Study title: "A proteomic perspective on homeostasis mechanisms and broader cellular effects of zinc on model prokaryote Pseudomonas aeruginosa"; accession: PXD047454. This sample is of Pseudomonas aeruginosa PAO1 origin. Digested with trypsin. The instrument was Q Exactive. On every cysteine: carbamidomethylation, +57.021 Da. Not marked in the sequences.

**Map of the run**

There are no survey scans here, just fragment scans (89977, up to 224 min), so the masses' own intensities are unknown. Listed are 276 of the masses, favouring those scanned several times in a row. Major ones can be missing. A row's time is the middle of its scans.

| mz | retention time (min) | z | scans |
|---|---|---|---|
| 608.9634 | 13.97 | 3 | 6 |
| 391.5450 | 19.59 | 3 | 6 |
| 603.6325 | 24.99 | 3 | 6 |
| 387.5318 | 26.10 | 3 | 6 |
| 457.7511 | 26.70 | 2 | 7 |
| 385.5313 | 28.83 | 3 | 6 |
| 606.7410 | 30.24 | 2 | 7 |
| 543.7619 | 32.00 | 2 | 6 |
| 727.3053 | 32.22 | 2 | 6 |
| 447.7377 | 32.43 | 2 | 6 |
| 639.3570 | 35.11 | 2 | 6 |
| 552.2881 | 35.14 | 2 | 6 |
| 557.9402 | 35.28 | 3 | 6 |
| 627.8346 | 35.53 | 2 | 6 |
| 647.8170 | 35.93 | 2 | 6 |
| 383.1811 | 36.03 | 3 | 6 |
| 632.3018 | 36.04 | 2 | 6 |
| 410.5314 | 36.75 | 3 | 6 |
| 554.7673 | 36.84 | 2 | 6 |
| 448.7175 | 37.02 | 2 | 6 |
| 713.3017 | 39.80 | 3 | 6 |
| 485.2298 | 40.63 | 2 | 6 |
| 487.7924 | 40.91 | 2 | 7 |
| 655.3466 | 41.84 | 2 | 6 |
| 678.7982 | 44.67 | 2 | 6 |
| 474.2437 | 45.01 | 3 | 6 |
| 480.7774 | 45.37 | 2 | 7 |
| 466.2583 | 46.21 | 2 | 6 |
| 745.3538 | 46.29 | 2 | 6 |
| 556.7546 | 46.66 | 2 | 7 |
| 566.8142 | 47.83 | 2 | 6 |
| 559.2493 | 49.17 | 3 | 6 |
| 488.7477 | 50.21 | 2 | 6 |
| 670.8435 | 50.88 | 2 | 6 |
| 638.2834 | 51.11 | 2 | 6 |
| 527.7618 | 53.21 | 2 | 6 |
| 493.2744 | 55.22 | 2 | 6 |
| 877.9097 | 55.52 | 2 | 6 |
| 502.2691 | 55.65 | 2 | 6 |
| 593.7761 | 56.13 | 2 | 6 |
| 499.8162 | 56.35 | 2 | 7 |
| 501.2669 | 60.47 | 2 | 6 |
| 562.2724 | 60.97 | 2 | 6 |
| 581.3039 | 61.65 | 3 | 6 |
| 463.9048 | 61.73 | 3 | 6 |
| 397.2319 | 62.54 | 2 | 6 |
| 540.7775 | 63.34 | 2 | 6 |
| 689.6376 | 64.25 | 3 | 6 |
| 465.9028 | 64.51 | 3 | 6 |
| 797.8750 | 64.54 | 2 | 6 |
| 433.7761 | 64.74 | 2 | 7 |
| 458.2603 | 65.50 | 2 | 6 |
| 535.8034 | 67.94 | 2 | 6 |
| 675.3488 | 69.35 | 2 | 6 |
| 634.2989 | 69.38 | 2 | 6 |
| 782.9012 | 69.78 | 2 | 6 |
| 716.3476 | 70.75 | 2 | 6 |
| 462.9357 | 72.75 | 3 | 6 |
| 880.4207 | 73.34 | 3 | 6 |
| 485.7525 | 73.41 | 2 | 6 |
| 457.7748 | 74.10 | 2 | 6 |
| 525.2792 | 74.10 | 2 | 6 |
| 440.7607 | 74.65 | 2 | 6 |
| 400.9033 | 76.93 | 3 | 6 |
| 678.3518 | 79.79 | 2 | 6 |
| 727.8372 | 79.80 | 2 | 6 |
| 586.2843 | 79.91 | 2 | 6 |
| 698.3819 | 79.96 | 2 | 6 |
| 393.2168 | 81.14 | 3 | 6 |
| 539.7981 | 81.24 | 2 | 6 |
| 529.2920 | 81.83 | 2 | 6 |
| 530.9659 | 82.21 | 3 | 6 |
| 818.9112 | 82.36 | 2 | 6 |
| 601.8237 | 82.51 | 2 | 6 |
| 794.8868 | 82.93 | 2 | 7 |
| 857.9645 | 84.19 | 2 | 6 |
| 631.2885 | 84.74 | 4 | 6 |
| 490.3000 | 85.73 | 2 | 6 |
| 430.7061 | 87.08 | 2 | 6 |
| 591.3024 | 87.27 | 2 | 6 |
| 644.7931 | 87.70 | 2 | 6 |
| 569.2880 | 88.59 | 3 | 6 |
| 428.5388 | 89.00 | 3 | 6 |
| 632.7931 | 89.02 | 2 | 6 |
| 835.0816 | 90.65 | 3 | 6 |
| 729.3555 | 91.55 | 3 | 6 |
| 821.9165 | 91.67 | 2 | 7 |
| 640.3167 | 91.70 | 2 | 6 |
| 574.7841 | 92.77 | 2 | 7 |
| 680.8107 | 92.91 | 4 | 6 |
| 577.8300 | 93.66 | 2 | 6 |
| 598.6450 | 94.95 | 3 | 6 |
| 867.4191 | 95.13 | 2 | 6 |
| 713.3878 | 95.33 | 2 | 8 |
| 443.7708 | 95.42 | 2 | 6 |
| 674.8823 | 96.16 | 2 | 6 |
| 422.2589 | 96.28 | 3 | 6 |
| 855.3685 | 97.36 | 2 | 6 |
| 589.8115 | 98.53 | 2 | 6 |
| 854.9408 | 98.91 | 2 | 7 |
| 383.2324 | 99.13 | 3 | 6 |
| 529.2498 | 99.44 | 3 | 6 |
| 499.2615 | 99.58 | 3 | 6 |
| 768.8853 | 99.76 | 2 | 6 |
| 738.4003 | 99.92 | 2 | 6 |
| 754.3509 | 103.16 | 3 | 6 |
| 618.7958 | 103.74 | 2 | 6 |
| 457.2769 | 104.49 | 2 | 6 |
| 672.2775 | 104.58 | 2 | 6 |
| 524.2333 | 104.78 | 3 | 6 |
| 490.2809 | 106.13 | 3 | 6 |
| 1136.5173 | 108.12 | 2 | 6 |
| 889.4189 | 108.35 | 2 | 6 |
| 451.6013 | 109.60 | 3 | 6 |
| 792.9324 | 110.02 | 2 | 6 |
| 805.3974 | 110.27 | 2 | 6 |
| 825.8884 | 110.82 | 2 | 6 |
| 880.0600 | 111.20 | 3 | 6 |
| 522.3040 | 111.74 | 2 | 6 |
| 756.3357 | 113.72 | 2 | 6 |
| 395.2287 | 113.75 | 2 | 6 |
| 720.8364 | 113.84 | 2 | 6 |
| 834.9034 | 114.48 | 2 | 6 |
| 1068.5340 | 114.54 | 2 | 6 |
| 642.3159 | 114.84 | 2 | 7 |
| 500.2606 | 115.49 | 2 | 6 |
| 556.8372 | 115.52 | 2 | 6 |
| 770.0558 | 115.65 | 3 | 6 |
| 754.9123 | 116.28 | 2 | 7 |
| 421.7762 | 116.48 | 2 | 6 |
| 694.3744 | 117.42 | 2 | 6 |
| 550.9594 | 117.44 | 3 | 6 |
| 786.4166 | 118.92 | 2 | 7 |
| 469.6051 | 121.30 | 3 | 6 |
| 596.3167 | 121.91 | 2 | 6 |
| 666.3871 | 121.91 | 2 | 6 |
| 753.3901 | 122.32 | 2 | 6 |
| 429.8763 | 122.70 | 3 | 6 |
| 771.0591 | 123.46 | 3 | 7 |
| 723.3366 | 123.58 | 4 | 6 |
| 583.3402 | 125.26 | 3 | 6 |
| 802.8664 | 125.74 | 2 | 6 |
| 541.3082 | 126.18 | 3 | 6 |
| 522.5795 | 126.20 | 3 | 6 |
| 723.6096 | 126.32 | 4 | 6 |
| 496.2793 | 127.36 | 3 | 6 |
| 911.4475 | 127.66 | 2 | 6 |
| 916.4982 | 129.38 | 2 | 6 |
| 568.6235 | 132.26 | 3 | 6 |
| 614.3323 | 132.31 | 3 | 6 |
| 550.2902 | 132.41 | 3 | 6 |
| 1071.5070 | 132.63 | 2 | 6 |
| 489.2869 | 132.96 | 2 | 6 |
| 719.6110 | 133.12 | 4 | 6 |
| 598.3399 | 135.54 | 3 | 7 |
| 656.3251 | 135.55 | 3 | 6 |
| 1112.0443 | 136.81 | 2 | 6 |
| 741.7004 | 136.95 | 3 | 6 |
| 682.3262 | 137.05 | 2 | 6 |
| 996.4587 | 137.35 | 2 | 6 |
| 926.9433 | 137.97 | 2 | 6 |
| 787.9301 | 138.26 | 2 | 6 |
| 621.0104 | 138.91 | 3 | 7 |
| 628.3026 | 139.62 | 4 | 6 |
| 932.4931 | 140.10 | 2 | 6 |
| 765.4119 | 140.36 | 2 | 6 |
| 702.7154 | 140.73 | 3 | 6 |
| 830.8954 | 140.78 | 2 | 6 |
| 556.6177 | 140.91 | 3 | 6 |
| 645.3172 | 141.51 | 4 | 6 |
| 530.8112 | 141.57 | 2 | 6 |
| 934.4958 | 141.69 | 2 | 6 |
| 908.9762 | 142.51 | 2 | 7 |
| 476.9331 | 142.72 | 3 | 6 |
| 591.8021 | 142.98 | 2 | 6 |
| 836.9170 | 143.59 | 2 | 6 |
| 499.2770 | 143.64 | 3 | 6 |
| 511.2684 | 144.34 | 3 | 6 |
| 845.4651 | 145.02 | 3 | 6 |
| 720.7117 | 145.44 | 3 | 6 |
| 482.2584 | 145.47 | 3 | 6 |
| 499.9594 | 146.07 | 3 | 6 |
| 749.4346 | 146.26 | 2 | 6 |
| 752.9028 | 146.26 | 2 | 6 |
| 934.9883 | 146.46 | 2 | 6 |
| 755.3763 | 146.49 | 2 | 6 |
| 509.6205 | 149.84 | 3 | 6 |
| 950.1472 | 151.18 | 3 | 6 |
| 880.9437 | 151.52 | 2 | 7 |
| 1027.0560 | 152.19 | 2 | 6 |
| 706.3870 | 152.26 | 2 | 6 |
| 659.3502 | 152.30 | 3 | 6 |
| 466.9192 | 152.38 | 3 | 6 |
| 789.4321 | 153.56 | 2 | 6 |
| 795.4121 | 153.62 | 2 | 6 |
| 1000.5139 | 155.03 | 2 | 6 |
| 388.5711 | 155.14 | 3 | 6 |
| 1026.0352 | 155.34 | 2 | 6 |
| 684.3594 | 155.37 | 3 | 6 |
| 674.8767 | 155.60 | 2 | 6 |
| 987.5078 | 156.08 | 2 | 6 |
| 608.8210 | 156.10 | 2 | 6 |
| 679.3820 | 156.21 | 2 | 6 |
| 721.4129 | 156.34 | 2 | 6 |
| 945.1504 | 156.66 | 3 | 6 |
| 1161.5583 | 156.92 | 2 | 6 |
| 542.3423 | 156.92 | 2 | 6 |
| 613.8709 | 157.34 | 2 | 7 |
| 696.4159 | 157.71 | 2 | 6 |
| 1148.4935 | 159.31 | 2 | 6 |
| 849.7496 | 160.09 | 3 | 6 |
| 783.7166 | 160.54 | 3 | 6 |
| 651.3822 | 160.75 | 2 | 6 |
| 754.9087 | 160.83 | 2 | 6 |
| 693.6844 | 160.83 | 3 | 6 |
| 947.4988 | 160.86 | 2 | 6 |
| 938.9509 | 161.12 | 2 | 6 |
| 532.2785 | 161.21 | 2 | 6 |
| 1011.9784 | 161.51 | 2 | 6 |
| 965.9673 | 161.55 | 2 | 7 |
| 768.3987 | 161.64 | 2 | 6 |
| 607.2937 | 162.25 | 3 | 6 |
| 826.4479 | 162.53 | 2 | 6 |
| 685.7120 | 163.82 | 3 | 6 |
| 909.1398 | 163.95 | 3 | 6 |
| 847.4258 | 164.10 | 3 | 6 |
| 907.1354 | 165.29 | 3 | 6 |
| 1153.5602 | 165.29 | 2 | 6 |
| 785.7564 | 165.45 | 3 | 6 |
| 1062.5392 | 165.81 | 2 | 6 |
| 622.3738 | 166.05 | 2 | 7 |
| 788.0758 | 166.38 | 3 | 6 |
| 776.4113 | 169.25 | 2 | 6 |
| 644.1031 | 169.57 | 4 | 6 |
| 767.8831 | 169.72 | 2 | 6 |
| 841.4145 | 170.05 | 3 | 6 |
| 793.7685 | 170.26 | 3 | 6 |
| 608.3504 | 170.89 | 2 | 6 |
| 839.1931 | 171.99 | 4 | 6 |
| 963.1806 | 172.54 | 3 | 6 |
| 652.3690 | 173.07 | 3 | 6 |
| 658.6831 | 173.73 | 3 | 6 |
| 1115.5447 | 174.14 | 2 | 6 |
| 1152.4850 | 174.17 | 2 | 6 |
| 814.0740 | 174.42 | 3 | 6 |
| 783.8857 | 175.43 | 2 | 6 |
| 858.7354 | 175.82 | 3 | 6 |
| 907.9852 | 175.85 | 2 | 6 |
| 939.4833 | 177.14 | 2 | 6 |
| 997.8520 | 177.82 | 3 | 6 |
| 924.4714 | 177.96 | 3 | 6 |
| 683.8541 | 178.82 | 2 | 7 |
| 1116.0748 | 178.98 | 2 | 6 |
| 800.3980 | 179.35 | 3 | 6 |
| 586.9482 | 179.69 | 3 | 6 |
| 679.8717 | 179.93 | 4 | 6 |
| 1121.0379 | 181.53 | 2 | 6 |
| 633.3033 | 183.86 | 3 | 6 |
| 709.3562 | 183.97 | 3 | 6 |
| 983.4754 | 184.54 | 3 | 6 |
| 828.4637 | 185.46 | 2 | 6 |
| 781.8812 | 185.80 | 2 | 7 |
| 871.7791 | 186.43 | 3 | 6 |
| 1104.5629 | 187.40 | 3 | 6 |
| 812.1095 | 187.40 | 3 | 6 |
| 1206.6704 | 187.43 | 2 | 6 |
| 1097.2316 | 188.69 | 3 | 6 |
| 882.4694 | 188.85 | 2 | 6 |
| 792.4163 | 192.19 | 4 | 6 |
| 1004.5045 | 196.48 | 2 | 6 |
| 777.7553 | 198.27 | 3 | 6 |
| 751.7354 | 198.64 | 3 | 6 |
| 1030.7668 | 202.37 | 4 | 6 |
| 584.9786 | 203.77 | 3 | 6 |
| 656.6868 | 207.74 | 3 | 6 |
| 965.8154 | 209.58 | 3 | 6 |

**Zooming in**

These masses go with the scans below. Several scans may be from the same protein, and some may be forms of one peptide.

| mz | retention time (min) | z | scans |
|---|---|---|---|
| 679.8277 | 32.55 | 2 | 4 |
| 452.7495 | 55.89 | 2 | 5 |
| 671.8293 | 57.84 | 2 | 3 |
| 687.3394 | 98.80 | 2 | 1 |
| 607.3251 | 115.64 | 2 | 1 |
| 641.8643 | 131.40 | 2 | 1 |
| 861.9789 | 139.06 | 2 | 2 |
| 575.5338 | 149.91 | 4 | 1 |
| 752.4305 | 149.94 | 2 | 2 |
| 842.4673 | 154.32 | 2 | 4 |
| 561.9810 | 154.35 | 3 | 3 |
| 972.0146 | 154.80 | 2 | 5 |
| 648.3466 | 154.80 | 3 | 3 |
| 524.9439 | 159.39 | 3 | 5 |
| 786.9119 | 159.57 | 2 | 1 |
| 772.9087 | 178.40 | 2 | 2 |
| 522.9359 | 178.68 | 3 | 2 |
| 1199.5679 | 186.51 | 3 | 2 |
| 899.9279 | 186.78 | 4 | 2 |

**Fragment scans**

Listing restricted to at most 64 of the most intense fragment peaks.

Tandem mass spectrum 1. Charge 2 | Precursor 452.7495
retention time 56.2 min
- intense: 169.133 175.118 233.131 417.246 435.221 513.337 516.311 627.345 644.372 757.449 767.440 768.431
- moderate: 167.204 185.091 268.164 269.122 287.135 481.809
ID: M(+15.99)LQVIER
Assignment confidence: high, 99%
From: ATP-dependent RNA helicase DeaD (deaD, Q9I003)
Annotation:
175.12 y1
233.13 a2
287.14 y2-NH3
417.25 y3
516.31 y4
627.35 y5-NH3
644.37 y5
757.45 y6

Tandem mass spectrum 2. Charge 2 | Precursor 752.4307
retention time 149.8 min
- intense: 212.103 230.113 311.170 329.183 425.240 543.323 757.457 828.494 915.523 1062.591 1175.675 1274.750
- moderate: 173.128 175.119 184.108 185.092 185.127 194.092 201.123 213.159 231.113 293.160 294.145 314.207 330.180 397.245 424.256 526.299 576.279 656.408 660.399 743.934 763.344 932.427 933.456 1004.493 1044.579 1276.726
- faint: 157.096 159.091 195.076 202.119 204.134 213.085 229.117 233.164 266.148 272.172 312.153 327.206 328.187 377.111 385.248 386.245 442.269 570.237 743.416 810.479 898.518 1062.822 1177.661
ID: QTVLFSATLPASIR
Assignment confidence: high, 99%
From: ATP-dependent RNA helicase DeaD (deaD, Q9I003)
Annotation:
173.13 internal-TV-CO
175.12 y1
201.12 internal-TV
202.12 a2
212.10 b2-H2O
213.09 b2-NH3
213.16 internal-VL
230.11 b2
311.17 b3-H2O
312.15 b3-NH3
314.21 internal-TVL
329.18 b3
424.26 b4-H2O
425.24 b4-NH3
442.27 b4
526.30 y5-NH3
543.32 y5
656.41 y6
757.46 y7
810.48 y8-H2O
828.49 y8
915.52 y9
1044.58 y10-H2O
1062.59 y10
1175.68 y11
1274.75 y12

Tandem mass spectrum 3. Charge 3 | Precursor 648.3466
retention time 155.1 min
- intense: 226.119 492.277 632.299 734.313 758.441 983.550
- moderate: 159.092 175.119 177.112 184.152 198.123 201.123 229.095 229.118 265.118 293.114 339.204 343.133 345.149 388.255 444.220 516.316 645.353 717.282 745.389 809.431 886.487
ID: YEVNNNLLPQLEQAGLK
Assignment confidence: high, 99%
From: CTP synthase (pyrG, Q9HXZ4)
Annotation:
198.12 internal-PQ-CO
201.12 internal-EV-CO
226.12 internal-PQ
229.10 internal-NN
229.12 internal-EV
265.12 a2
293.11 b2
339.20 internal-LPQ
343.13 internal-NNN
388.26 y4
492.28 y9++
516.32 y5
645.35 y6
717.28 b6-NH3
734.31 b6
758.44 y7
886.49 y8
983.55 y9

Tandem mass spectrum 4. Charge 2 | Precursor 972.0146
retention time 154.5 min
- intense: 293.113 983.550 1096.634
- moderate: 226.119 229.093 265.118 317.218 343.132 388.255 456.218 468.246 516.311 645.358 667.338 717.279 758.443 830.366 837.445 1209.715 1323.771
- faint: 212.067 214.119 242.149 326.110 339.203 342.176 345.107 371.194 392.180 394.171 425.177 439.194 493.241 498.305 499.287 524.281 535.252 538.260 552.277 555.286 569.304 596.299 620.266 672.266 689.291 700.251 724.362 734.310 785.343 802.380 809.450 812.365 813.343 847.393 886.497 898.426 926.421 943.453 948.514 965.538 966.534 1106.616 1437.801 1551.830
Same neutral mass as scan 3, in a different charge state. Recurring here: that scan's b2, b6, y4, y5, y6, y7, y8 and y9.
ID: YEVNNNLLPQLEQAGLK
Assignment confidence: high, 99%
From: CTP synthase (pyrG, Q9HXZ4)
Annotation:
214.12 internal-VN
226.12 internal-PQ
229.09 internal-NN
242.15 internal-QL
265.12 a2
293.11 b2
317.22 y3
339.20 internal-LPQ
342.18 internal-NNL
371.19 internal-QLE
388.26 y4
392.18 b3
456.22 internal-NNNL
468.25 internal-PQLE
499.29 y5-NH3
516.31 y5
596.30 internal-PQLEQ
620.27 b5
645.36 y6
667.34 internal-PQLEQA
717.28 b6-NH3
734.31 b6
758.44 y7
830.37 b7-NH3
847.39 b7
886.50 y8
943.45 b8-NH3
965.54 y9-H2O
966.53 y9-NH3
983.55 y9
1096.63 y10
1209.72 y11
1323.77 y12
1437.80 y13
1551.83 y14

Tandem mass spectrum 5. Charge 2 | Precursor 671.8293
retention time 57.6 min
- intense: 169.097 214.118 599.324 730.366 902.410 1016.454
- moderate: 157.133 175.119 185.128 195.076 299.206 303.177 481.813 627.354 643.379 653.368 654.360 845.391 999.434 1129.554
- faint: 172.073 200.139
ID: AAALNGDMPQAQR
Assignment confidence: high, 99%
From: ATP-dependent RNA helicase DeaD (deaD, Q9I003)
Annotation:
157.13 internal-AL-CO
172.07 internal-NG
175.12 y1
185.13 internal-AL
214.12 b3
303.18 y2
599.32 y5
730.37 y6
845.39 y7
902.41 y8
999.43 y9-NH3
1016.45 y9

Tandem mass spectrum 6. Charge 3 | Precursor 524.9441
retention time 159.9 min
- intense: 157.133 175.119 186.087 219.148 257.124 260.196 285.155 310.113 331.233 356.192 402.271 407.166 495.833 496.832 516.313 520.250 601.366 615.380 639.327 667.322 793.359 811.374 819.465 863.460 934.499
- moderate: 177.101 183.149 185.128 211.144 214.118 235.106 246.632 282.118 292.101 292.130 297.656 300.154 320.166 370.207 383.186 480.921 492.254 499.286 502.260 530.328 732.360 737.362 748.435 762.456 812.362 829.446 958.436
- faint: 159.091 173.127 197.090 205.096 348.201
ID: DGHPLFSGFVNAALK
Assignment confidence: high, 99%
From: CTP synthase (pyrG, Q9HXZ4)
Annotation:
157.13 internal-AL-CO
177.10 internal-GF-CO
183.15 internal-PL-CO
185.13 internal-AL
186.09 internal-NA
205.10 internal-GF
211.14 internal-PL
214.12 internal-VN
235.11 internal-FS
257.12 internal-NAA
260.20 y2
282.12 a3
285.16 internal-VNA
292.10 b3-H2O
292.13 internal-FSG
310.11 b3
331.23 y3
348.20 internal-HPL
356.19 internal-VNAA
370.21 internal-NAAL
402.27 y4
407.17 b4
492.25 a5
499.29 y5-NH3
516.31 y5
520.25 b5
615.38 y6
639.33 a6
667.32 b6
793.36 b8-H2O
811.37 b8
819.47 y8
958.44 b9

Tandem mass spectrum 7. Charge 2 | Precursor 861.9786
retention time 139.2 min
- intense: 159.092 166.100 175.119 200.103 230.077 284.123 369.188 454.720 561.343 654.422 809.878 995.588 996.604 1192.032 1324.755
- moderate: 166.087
ID: QAAENTLNLNPVIGIR
Assignment confidence: fairly high, 90%
From: Poly(3-hydroxyalkanoic acid) synthase 1 (phaC1, G3XCV5)
Annotation:
175.12 y1
200.10 b2
654.42 y6
995.59 y9

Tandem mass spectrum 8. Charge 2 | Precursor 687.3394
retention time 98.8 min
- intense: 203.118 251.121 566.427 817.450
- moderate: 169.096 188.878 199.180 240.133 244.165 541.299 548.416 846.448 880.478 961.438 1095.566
ID: FMTNPELPAEPK
Assignment confidence: fairly high, 90%
From: Poly(3-hydroxyalkanoic acid) synthase 1 (phaC1, G3XCV5)
Annotation:
244.17 y2
251.12 a2
541.30 y5
880.48 y8
1095.57 y10

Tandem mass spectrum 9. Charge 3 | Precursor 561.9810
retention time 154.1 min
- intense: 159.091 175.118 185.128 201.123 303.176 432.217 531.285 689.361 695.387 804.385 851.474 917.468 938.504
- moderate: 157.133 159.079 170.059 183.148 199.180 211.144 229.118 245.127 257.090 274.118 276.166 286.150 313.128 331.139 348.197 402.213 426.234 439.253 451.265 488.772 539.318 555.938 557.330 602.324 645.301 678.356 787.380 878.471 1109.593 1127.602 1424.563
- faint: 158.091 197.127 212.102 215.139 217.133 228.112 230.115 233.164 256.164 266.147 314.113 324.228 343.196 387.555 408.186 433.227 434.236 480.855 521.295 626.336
ID: LAASLTPLLDSAVEQR
Assignment confidence: high, 99%
From: ATP-dependent RNA helicase DeaD (deaD, Q9I003)
Annotation:
157.13 a2
158.09 y1-NH3
175.12 y1
185.13 b2
212.10 internal-AAS-H2O
230.12 internal-AAS
256.16 b3
266.15 y4++
286.15 y2-NH3
303.18 y2
324.23 internal-PLL
343.20 b4
432.22 y3
439.25 internal-PLLD
531.29 y4
539.32 b6-H2O
557.33 b6
602.32 y5
689.36 y6
804.39 y7
917.47 y8
1109.59 y10-H2O
1127.60 y10
Apparently also in the isolation window: WSGVPFYLR [z=2] - b2 274.12, b3 331.14, y3 451.27, y5 695.39, y7 851.47, y8 938.50

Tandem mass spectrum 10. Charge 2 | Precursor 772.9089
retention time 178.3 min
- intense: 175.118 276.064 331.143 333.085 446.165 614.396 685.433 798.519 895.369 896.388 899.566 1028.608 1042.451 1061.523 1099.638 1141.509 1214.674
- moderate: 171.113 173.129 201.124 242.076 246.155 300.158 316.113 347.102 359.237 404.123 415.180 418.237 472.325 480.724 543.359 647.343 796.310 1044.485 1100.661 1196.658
ID: LGCDAETLAAALLAR
Assignment confidence: high, 99%
From: ATP-dependent RNA helicase DeaD (deaD, Q9I003)
Annotation:
171.11 b2
175.12 y1
246.16 y2
276.06 internal-CD
316.11 internal-DAE
331.14 b3
333.09 internal-GCD
347.10 internal-CDA
359.24 y3
404.12 internal-GCDA
446.17 b4
472.33 y4
543.36 y5
614.40 y6
685.43 y7
798.52 y8
899.57 y9
1028.61 y10
1099.64 y11
1196.66 y12-H2O
1214.67 y12
Apparently also in the isolation window: DIEDHDAVFVLGEDLTQTAAR [z=3] - y4 418.24, y6 647.34, b7 796.31, b9 1042.45, y10 1061.52, b10 1141.51

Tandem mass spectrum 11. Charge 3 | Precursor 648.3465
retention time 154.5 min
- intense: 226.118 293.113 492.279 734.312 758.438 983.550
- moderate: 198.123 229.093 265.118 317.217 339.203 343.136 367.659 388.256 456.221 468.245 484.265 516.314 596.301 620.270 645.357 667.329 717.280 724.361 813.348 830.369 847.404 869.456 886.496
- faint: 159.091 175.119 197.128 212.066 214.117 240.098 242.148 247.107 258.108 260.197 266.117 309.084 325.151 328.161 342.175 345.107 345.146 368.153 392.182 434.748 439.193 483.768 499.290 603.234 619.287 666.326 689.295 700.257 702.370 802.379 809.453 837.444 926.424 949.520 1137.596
Same precursor as scan 3. Shared peaks include scan 3's b6, y4, y5, y6, y7, y8, y9 and y9++.
ID: YEVNNNLLPQLEQAGLK
Assignment confidence: high, 99%
From: CTP synthase (pyrG, Q9HXZ4)
Annotation:
198.12 internal-PQ-CO
214.12 internal-VN
226.12 internal-PQ
229.09 internal-NN
240.10 internal-EQ-H2O
242.15 internal-QL
258.11 internal-EQ
260.20 y2
265.12 a2
293.11 b2
317.22 y3
328.16 internal-VNN
339.20 internal-LPQ
342.18 internal-NNL
343.14 internal-NNN
388.26 y4
392.18 b3
434.75 y8-H2O++
456.22 internal-NNNL
468.25 internal-PQLE
483.77 y9-NH3++
492.28 y9++
499.29 y5-NH3
516.31 y5
596.30 internal-PQLEQ
620.27 b5
645.36 y6
717.28 b6-NH3
734.31 b6
758.44 y7
830.37 b7-NH3
886.50 y8
983.55 y9

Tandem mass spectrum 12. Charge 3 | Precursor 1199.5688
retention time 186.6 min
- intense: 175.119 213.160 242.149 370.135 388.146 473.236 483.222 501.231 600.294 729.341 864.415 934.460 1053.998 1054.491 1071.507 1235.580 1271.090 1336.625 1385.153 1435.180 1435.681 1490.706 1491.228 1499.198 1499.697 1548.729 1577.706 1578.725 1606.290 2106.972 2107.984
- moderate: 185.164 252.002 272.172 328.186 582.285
ID: SGDGALVEVVEAPEHPWFVACQFHPEFTSTPR
Assignment confidence: fairly high, 90%
From: CTP synthase (pyrG, Q9HXZ4)
Annotation:
175.12 y1
185.16 internal-LV-CO
213.16 internal-LV
242.15 internal-GAL
272.17 y2
328.19 internal-VEV
370.14 b5-H2O
388.15 b5
473.24 a6
483.22 b6-H2O
501.23 b6
582.29 b7-H2O
600.29 b7
729.34 b8
934.46 y8
1054.00 y17++
1054.49 y9-NH3
1071.51 y9
1235.58 y20++
1271.09 y21++
1385.15 y23++
1490.71 b15
1499.20 y25++
1499.70 y25++ isotope
1548.73 y26++
1577.71 y13
2106.97 y17

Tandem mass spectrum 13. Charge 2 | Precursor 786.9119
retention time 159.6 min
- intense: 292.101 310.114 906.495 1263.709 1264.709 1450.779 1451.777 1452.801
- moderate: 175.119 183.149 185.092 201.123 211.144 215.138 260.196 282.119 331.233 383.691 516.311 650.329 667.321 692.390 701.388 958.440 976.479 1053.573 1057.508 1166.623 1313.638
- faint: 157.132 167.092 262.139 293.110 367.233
The same neutral mass as scan 6, in a different charge state and at about the same time. Shared peaks include that scan's b3, b6, b9, y2, y3 and y5.
ID: DGHPLFSGFVNAALK
Assignment confidence: high, 99%
From: CTP synthase (pyrG, Q9HXZ4)
Annotation:
183.15 internal-PL-CO
211.14 internal-PL
260.20 y2
282.12 a3
292.10 b3-H2O
310.11 b3
331.23 y3
516.31 y5
667.32 b6
906.50 y9
958.44 b9
1053.57 y10
1057.51 b10
1263.71 y12
1264.71 y12 isotope

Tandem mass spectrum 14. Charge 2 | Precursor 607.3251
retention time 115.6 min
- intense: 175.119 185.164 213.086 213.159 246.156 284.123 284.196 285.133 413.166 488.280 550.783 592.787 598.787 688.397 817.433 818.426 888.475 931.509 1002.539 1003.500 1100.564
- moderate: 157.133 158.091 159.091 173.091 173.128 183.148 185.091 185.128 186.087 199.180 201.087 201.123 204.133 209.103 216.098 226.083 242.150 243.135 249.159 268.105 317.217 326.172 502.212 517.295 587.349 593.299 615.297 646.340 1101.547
ID: LPDAETVLEAR
Assignment confidence: high, 99%
From: ATP-dependent RNA helicase DeaD (deaD, Q9I003)
Annotation:
158.09 y1-NH3
175.12 y1
183.15 a2
246.16 y2
284.12 internal-PDA
326.17 b3
413.17 internal-PDAE
488.28 y4
550.78 y10++
587.35 y5
688.40 y6
817.43 y7
888.48 y8
1003.50 y9
1100.56 y10
Apparently also in the isolation window: VLAITAEAEIGK [z=2] - y2 204.13, b2 213.16, b3 284.20, y3 317.22, y5 517.30, y6 646.34, y8 818.43, y9 931.51, y10 1002.54

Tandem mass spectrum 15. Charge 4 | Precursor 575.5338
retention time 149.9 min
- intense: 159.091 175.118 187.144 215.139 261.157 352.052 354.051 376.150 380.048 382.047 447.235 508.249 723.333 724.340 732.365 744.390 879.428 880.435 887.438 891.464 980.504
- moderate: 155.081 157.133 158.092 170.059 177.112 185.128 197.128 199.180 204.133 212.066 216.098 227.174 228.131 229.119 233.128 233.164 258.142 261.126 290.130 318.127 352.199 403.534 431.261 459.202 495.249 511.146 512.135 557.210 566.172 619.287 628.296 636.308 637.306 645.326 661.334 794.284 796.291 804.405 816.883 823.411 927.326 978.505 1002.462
ID: ITHVLNIDMPYDPESYVHR
Assignment confidence: low, 40%
From: ATP-dependent RNA helicase DeaD (deaD, Q9I003), if the peptide is right
Annotation:
158.09 y1-NH3
175.12 y1
187.14 a2
197.13 b2-H2O
215.14 b2
352.20 b3
661.33 y5
887.44 y7
1002.46 y8

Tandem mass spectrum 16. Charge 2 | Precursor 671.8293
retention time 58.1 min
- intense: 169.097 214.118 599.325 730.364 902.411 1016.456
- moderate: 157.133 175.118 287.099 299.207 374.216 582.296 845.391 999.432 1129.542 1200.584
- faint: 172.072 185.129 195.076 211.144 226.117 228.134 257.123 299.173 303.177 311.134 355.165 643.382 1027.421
Same precursor as scan 5. Recurring here: scan 5's b3, y1, y2, y5, y6, y7, y8 and y9.
ID: AAALNGDMPQAQR
Assignment confidence: high, 99%
From: ATP-dependent RNA helicase DeaD (deaD, Q9I003)
Annotation:
157.13 internal-AL-CO
172.07 internal-NG
175.12 y1
185.13 internal-AL
214.12 b3
226.12 internal-PQ
228.13 internal-LN
287.10 internal-NGD
299.17 internal-ALN
303.18 y2
374.22 y3
582.30 y5-NH3
599.33 y5
730.36 y6
845.39 y7
902.41 y8
999.43 y9-NH3
1016.46 y9
1129.54 y10
1200.58 y11

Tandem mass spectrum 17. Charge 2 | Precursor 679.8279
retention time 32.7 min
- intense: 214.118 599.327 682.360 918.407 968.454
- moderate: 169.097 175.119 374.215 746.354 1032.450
Compared with scan 5, the neutral mass is about 16.00 Da heavier. Recurring here: scan 5's b3, y1 and y5. Shifted by that mass: scan 5's y6 to 746.35, y8 to 918.41, y9 to 1032.45.
ID: AAALNGDM(+15.99)PQAQR
Assignment confidence: high, 99%
From: ATP-dependent RNA helicase DeaD (deaD, Q9I003)
Annotation:
175.12 y1
214.12 b3
374.22 y3
599.33 y5
682.36 y6-CH4SO
746.35 y6
918.41 y8
968.45 y9-CH4SO
1032.45 y9

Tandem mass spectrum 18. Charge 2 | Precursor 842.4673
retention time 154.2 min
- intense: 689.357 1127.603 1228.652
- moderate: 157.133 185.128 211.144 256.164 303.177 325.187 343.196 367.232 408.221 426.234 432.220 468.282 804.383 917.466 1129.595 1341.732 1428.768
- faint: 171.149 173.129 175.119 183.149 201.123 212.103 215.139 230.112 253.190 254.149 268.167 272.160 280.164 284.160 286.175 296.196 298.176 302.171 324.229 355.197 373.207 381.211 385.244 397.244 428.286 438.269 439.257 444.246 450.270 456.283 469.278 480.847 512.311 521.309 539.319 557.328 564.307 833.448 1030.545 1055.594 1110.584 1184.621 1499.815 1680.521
The same neutral mass as scan 9, at another charge and at about the same time. Shared peaks include scan 9's b6, y1, y2, y3, y6, y7, y8 and y10.
ID: LAASLTPLLDSAVEQR
Assignment confidence: high, 99%
From: ATP-dependent RNA helicase DeaD (deaD, Q9I003)
Annotation:
157.13 a2
173.13 internal-SL-CO
175.12 y1
183.15 internal-PL-CO
185.13 b2
201.12 internal-SL
211.14 internal-PL
212.10 internal-AAS-H2O
215.14 internal-LT
230.11 internal-AAS
254.15 internal-ASL-H2O
256.16 b3
272.16 internal-ASL
284.16 internal-SLT-H2O
302.17 internal-SLT
303.18 y2
324.23 internal-PLL
325.19 b4-H2O
343.20 b4
373.21 internal-ASLT
428.29 a5
432.22 y3
438.27 b5-H2O
439.26 internal-PLLD
456.28 b5
539.32 b6-H2O
557.33 b6
564.31 y10++
689.36 y6
804.38 y7
917.47 y8
1030.55 y9
1110.58 y10-NH3
1127.60 y10
1228.65 y11
1341.73 y12
1428.77 y13
1499.82 y14

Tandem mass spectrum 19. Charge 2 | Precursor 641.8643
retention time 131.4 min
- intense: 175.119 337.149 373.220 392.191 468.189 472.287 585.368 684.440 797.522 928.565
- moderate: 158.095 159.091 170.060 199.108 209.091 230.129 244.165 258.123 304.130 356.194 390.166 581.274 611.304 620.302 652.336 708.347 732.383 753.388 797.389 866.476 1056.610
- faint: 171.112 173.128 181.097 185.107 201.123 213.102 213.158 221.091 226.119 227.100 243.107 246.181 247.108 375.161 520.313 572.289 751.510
ID: EPQMLVLVPTR
Assignment confidence: high, 99%
From: ATP-dependent RNA helicase DeaD (deaD, Q9I003)
Annotation:
158.10 y1-NH3
175.12 y1
199.11 a2
209.09 b2-H2O
213.16 internal-LV
226.12 internal-PQ
227.10 b2
337.15 b3-H2O
356.19 y3-NH3
373.22 y3
468.19 b4-H2O
472.29 y4
581.27 b5-H2O
585.37 y5
684.44 y6
797.52 y7
928.57 y8
1056.61 y9

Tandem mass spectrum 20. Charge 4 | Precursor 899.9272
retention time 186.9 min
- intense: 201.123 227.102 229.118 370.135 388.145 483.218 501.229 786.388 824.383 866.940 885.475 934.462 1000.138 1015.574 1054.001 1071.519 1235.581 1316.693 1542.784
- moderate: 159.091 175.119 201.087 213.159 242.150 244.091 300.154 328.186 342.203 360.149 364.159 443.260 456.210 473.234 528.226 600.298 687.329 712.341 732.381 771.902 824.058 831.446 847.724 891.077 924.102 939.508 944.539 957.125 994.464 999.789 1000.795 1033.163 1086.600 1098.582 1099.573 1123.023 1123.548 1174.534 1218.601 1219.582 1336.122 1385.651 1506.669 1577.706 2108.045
Same neutral mass as scan 12, in a different charge state and at about the same time. Recurring here: scan 12's b6, b7, y1, y8, y9, y13, y17++ and y20++.
ID: SGDGALVEVVEAPEHPWFVACQFHPEFTSTPR
Assignment confidence: fairly high, 90%
From: CTP synthase (pyrG, Q9HXZ4)
Annotation:
159.09 imm. W
175.12 y1
242.15 internal-GAL
244.09 internal-DGA
300.15 internal-VEA
328.19 internal-VEV
342.20 internal-LVE
360.15 a5
364.16 internal-PEH
370.14 b5-H2O
388.15 b5
473.23 a6
483.22 b6-H2O
501.23 b6
600.30 b7
824.06 y20+++
847.72 y21+++
934.46 y8
999.79 y25+++
1054.00 y17++
1071.52 y9
1218.60 y10
1235.58 y20++
1506.67 y12
1577.71 y13

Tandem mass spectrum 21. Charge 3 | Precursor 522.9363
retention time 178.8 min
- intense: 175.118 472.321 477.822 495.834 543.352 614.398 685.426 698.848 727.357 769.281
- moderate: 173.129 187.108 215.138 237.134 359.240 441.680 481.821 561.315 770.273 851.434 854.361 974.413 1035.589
Against scan 10, this peptide measures about 21.98 Da heavier. Shared peaks include that scan's y1, y3, y4, y5, y6 and y7.
ID: LGCDAETLAAALLAR plus a sodium ion in place of a proton (+21.982 Da), site not determined
Assignment confidence: fairly high, 90%
From: ATP-dependent RNA helicase DeaD (deaD, Q9I003)
Annotation:
175.12 y1
215.14 internal-TL
359.24 y3
472.32 y4
543.35 y5
561.32 y11++
614.40 y6
685.43 y7
698.85 y13++
727.36 y14++
769.28 b7

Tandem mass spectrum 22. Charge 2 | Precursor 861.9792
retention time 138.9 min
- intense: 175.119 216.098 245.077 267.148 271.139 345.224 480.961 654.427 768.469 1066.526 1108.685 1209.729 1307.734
ID: QAAENTLNLNPVIGIR
Assignment confidence: fairly high, 90%
From: Poly(3-hydroxyalkanoic acid) synthase 1 (phaC1, G3XCV5)
Annotation:
175.12 y1
216.10 internal-NT
271.14 b3
345.22 y3
654.43 y6
768.47 y7
1108.69 y10
1209.73 y11

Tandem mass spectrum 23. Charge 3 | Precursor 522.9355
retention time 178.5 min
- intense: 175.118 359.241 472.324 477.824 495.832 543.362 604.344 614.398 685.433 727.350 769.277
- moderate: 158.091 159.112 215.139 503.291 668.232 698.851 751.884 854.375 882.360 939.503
The same precursor as scan 21 and at about the same time. A modification may sit on another residue here, which would move the fragments between the two sites. Recurring here: scan 21's y1, y3, y4, y5, y6, y7, y13++ and y14++.
ID: LGCDAETLAAALLAR with a sodium ion in place of a proton (+21.982 Da) (unlocalised)
Assignment confidence: fairly high, 90%
From: ATP-dependent RNA helicase DeaD (deaD, Q9I003)
Annotation:
158.09 y1-NH3
175.12 y1
215.14 internal-TL
359.24 y3
472.32 y4
543.36 y5
614.40 y6
668.23 b6
685.43 y7
698.85 y13++
727.35 y14++
769.28 b7
882.36 b8

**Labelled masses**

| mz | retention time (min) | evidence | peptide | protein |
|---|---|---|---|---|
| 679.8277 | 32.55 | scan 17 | AAALNGDM(+15.99)PQAQR | deaD |
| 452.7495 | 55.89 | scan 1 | M(+15.99)LQVIER | deaD |
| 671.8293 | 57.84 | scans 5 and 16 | AAALNGDMPQAQR | deaD |
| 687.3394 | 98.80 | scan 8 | FMTNPELPAEPK | phaC1 |
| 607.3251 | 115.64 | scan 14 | LPDAETVLEAR | deaD |
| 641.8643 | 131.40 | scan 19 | EPQMLVLVPTR | deaD |
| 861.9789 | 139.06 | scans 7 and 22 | QAAENTLNLNPVIGIR | phaC1 |
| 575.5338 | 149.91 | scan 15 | ITHVLNIDMPYDPESYVHR (only a guess) | deaD, if the peptide is right |
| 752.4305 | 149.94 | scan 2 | QTVLFSATLPASIR | deaD |
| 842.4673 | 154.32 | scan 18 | LAASLTPLLDSAVEQR | deaD |
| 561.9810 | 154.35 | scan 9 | LAASLTPLLDSAVEQR | deaD |
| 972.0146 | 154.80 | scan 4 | YEVNNNLLPQLEQAGLK | pyrG |
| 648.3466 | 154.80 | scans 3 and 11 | YEVNNNLLPQLEQAGLK | pyrG |
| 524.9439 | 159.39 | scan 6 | DGHPLFSGFVNAALK | pyrG |
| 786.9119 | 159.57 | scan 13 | DGHPLFSGFVNAALK | pyrG |
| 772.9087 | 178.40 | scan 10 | LGCDAETLAAALLAR | deaD |
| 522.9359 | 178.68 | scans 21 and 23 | LGCDAETLAAALLAR + a sodium ion in place of a proton (+21.982 Da) (site open) | deaD |
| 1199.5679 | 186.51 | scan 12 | SGDGALVEVVEAPEHPWFVACQFHPEFTSTPR | pyrG |
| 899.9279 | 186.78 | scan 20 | SGDGALVEVVEAPEHPWFVACQFHPEFTSTPR | pyrG |

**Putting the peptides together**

- Scans 1, 2, 5, 9, 10, 14, 16, 17, 18, 19, 21 and 23: 7 peptides of ATP-dependent RNA helicase DeaD (deaD, Q9I003). These scans cover residues 85-95, 193-206, 283-295, 367-373, 384-394, 398-413 and 424-438 of its 567 residues. Scan 15 may belong here too.
- Scans 3, 4, 6, 11, 12, 13 and 20: 3 peptides of CTP synthase (pyrG, Q9HXZ4). These scans cover residues 470-486 and 491-537 of its 542 residues.
- Scans 7, 8 and 22: 2 peptides of Poly(3-hydroxyalkanoic acid) synthase 1 (phaC1, G3XCV5). These scans cover residues 12-27 and 494-505 of its 559 residues.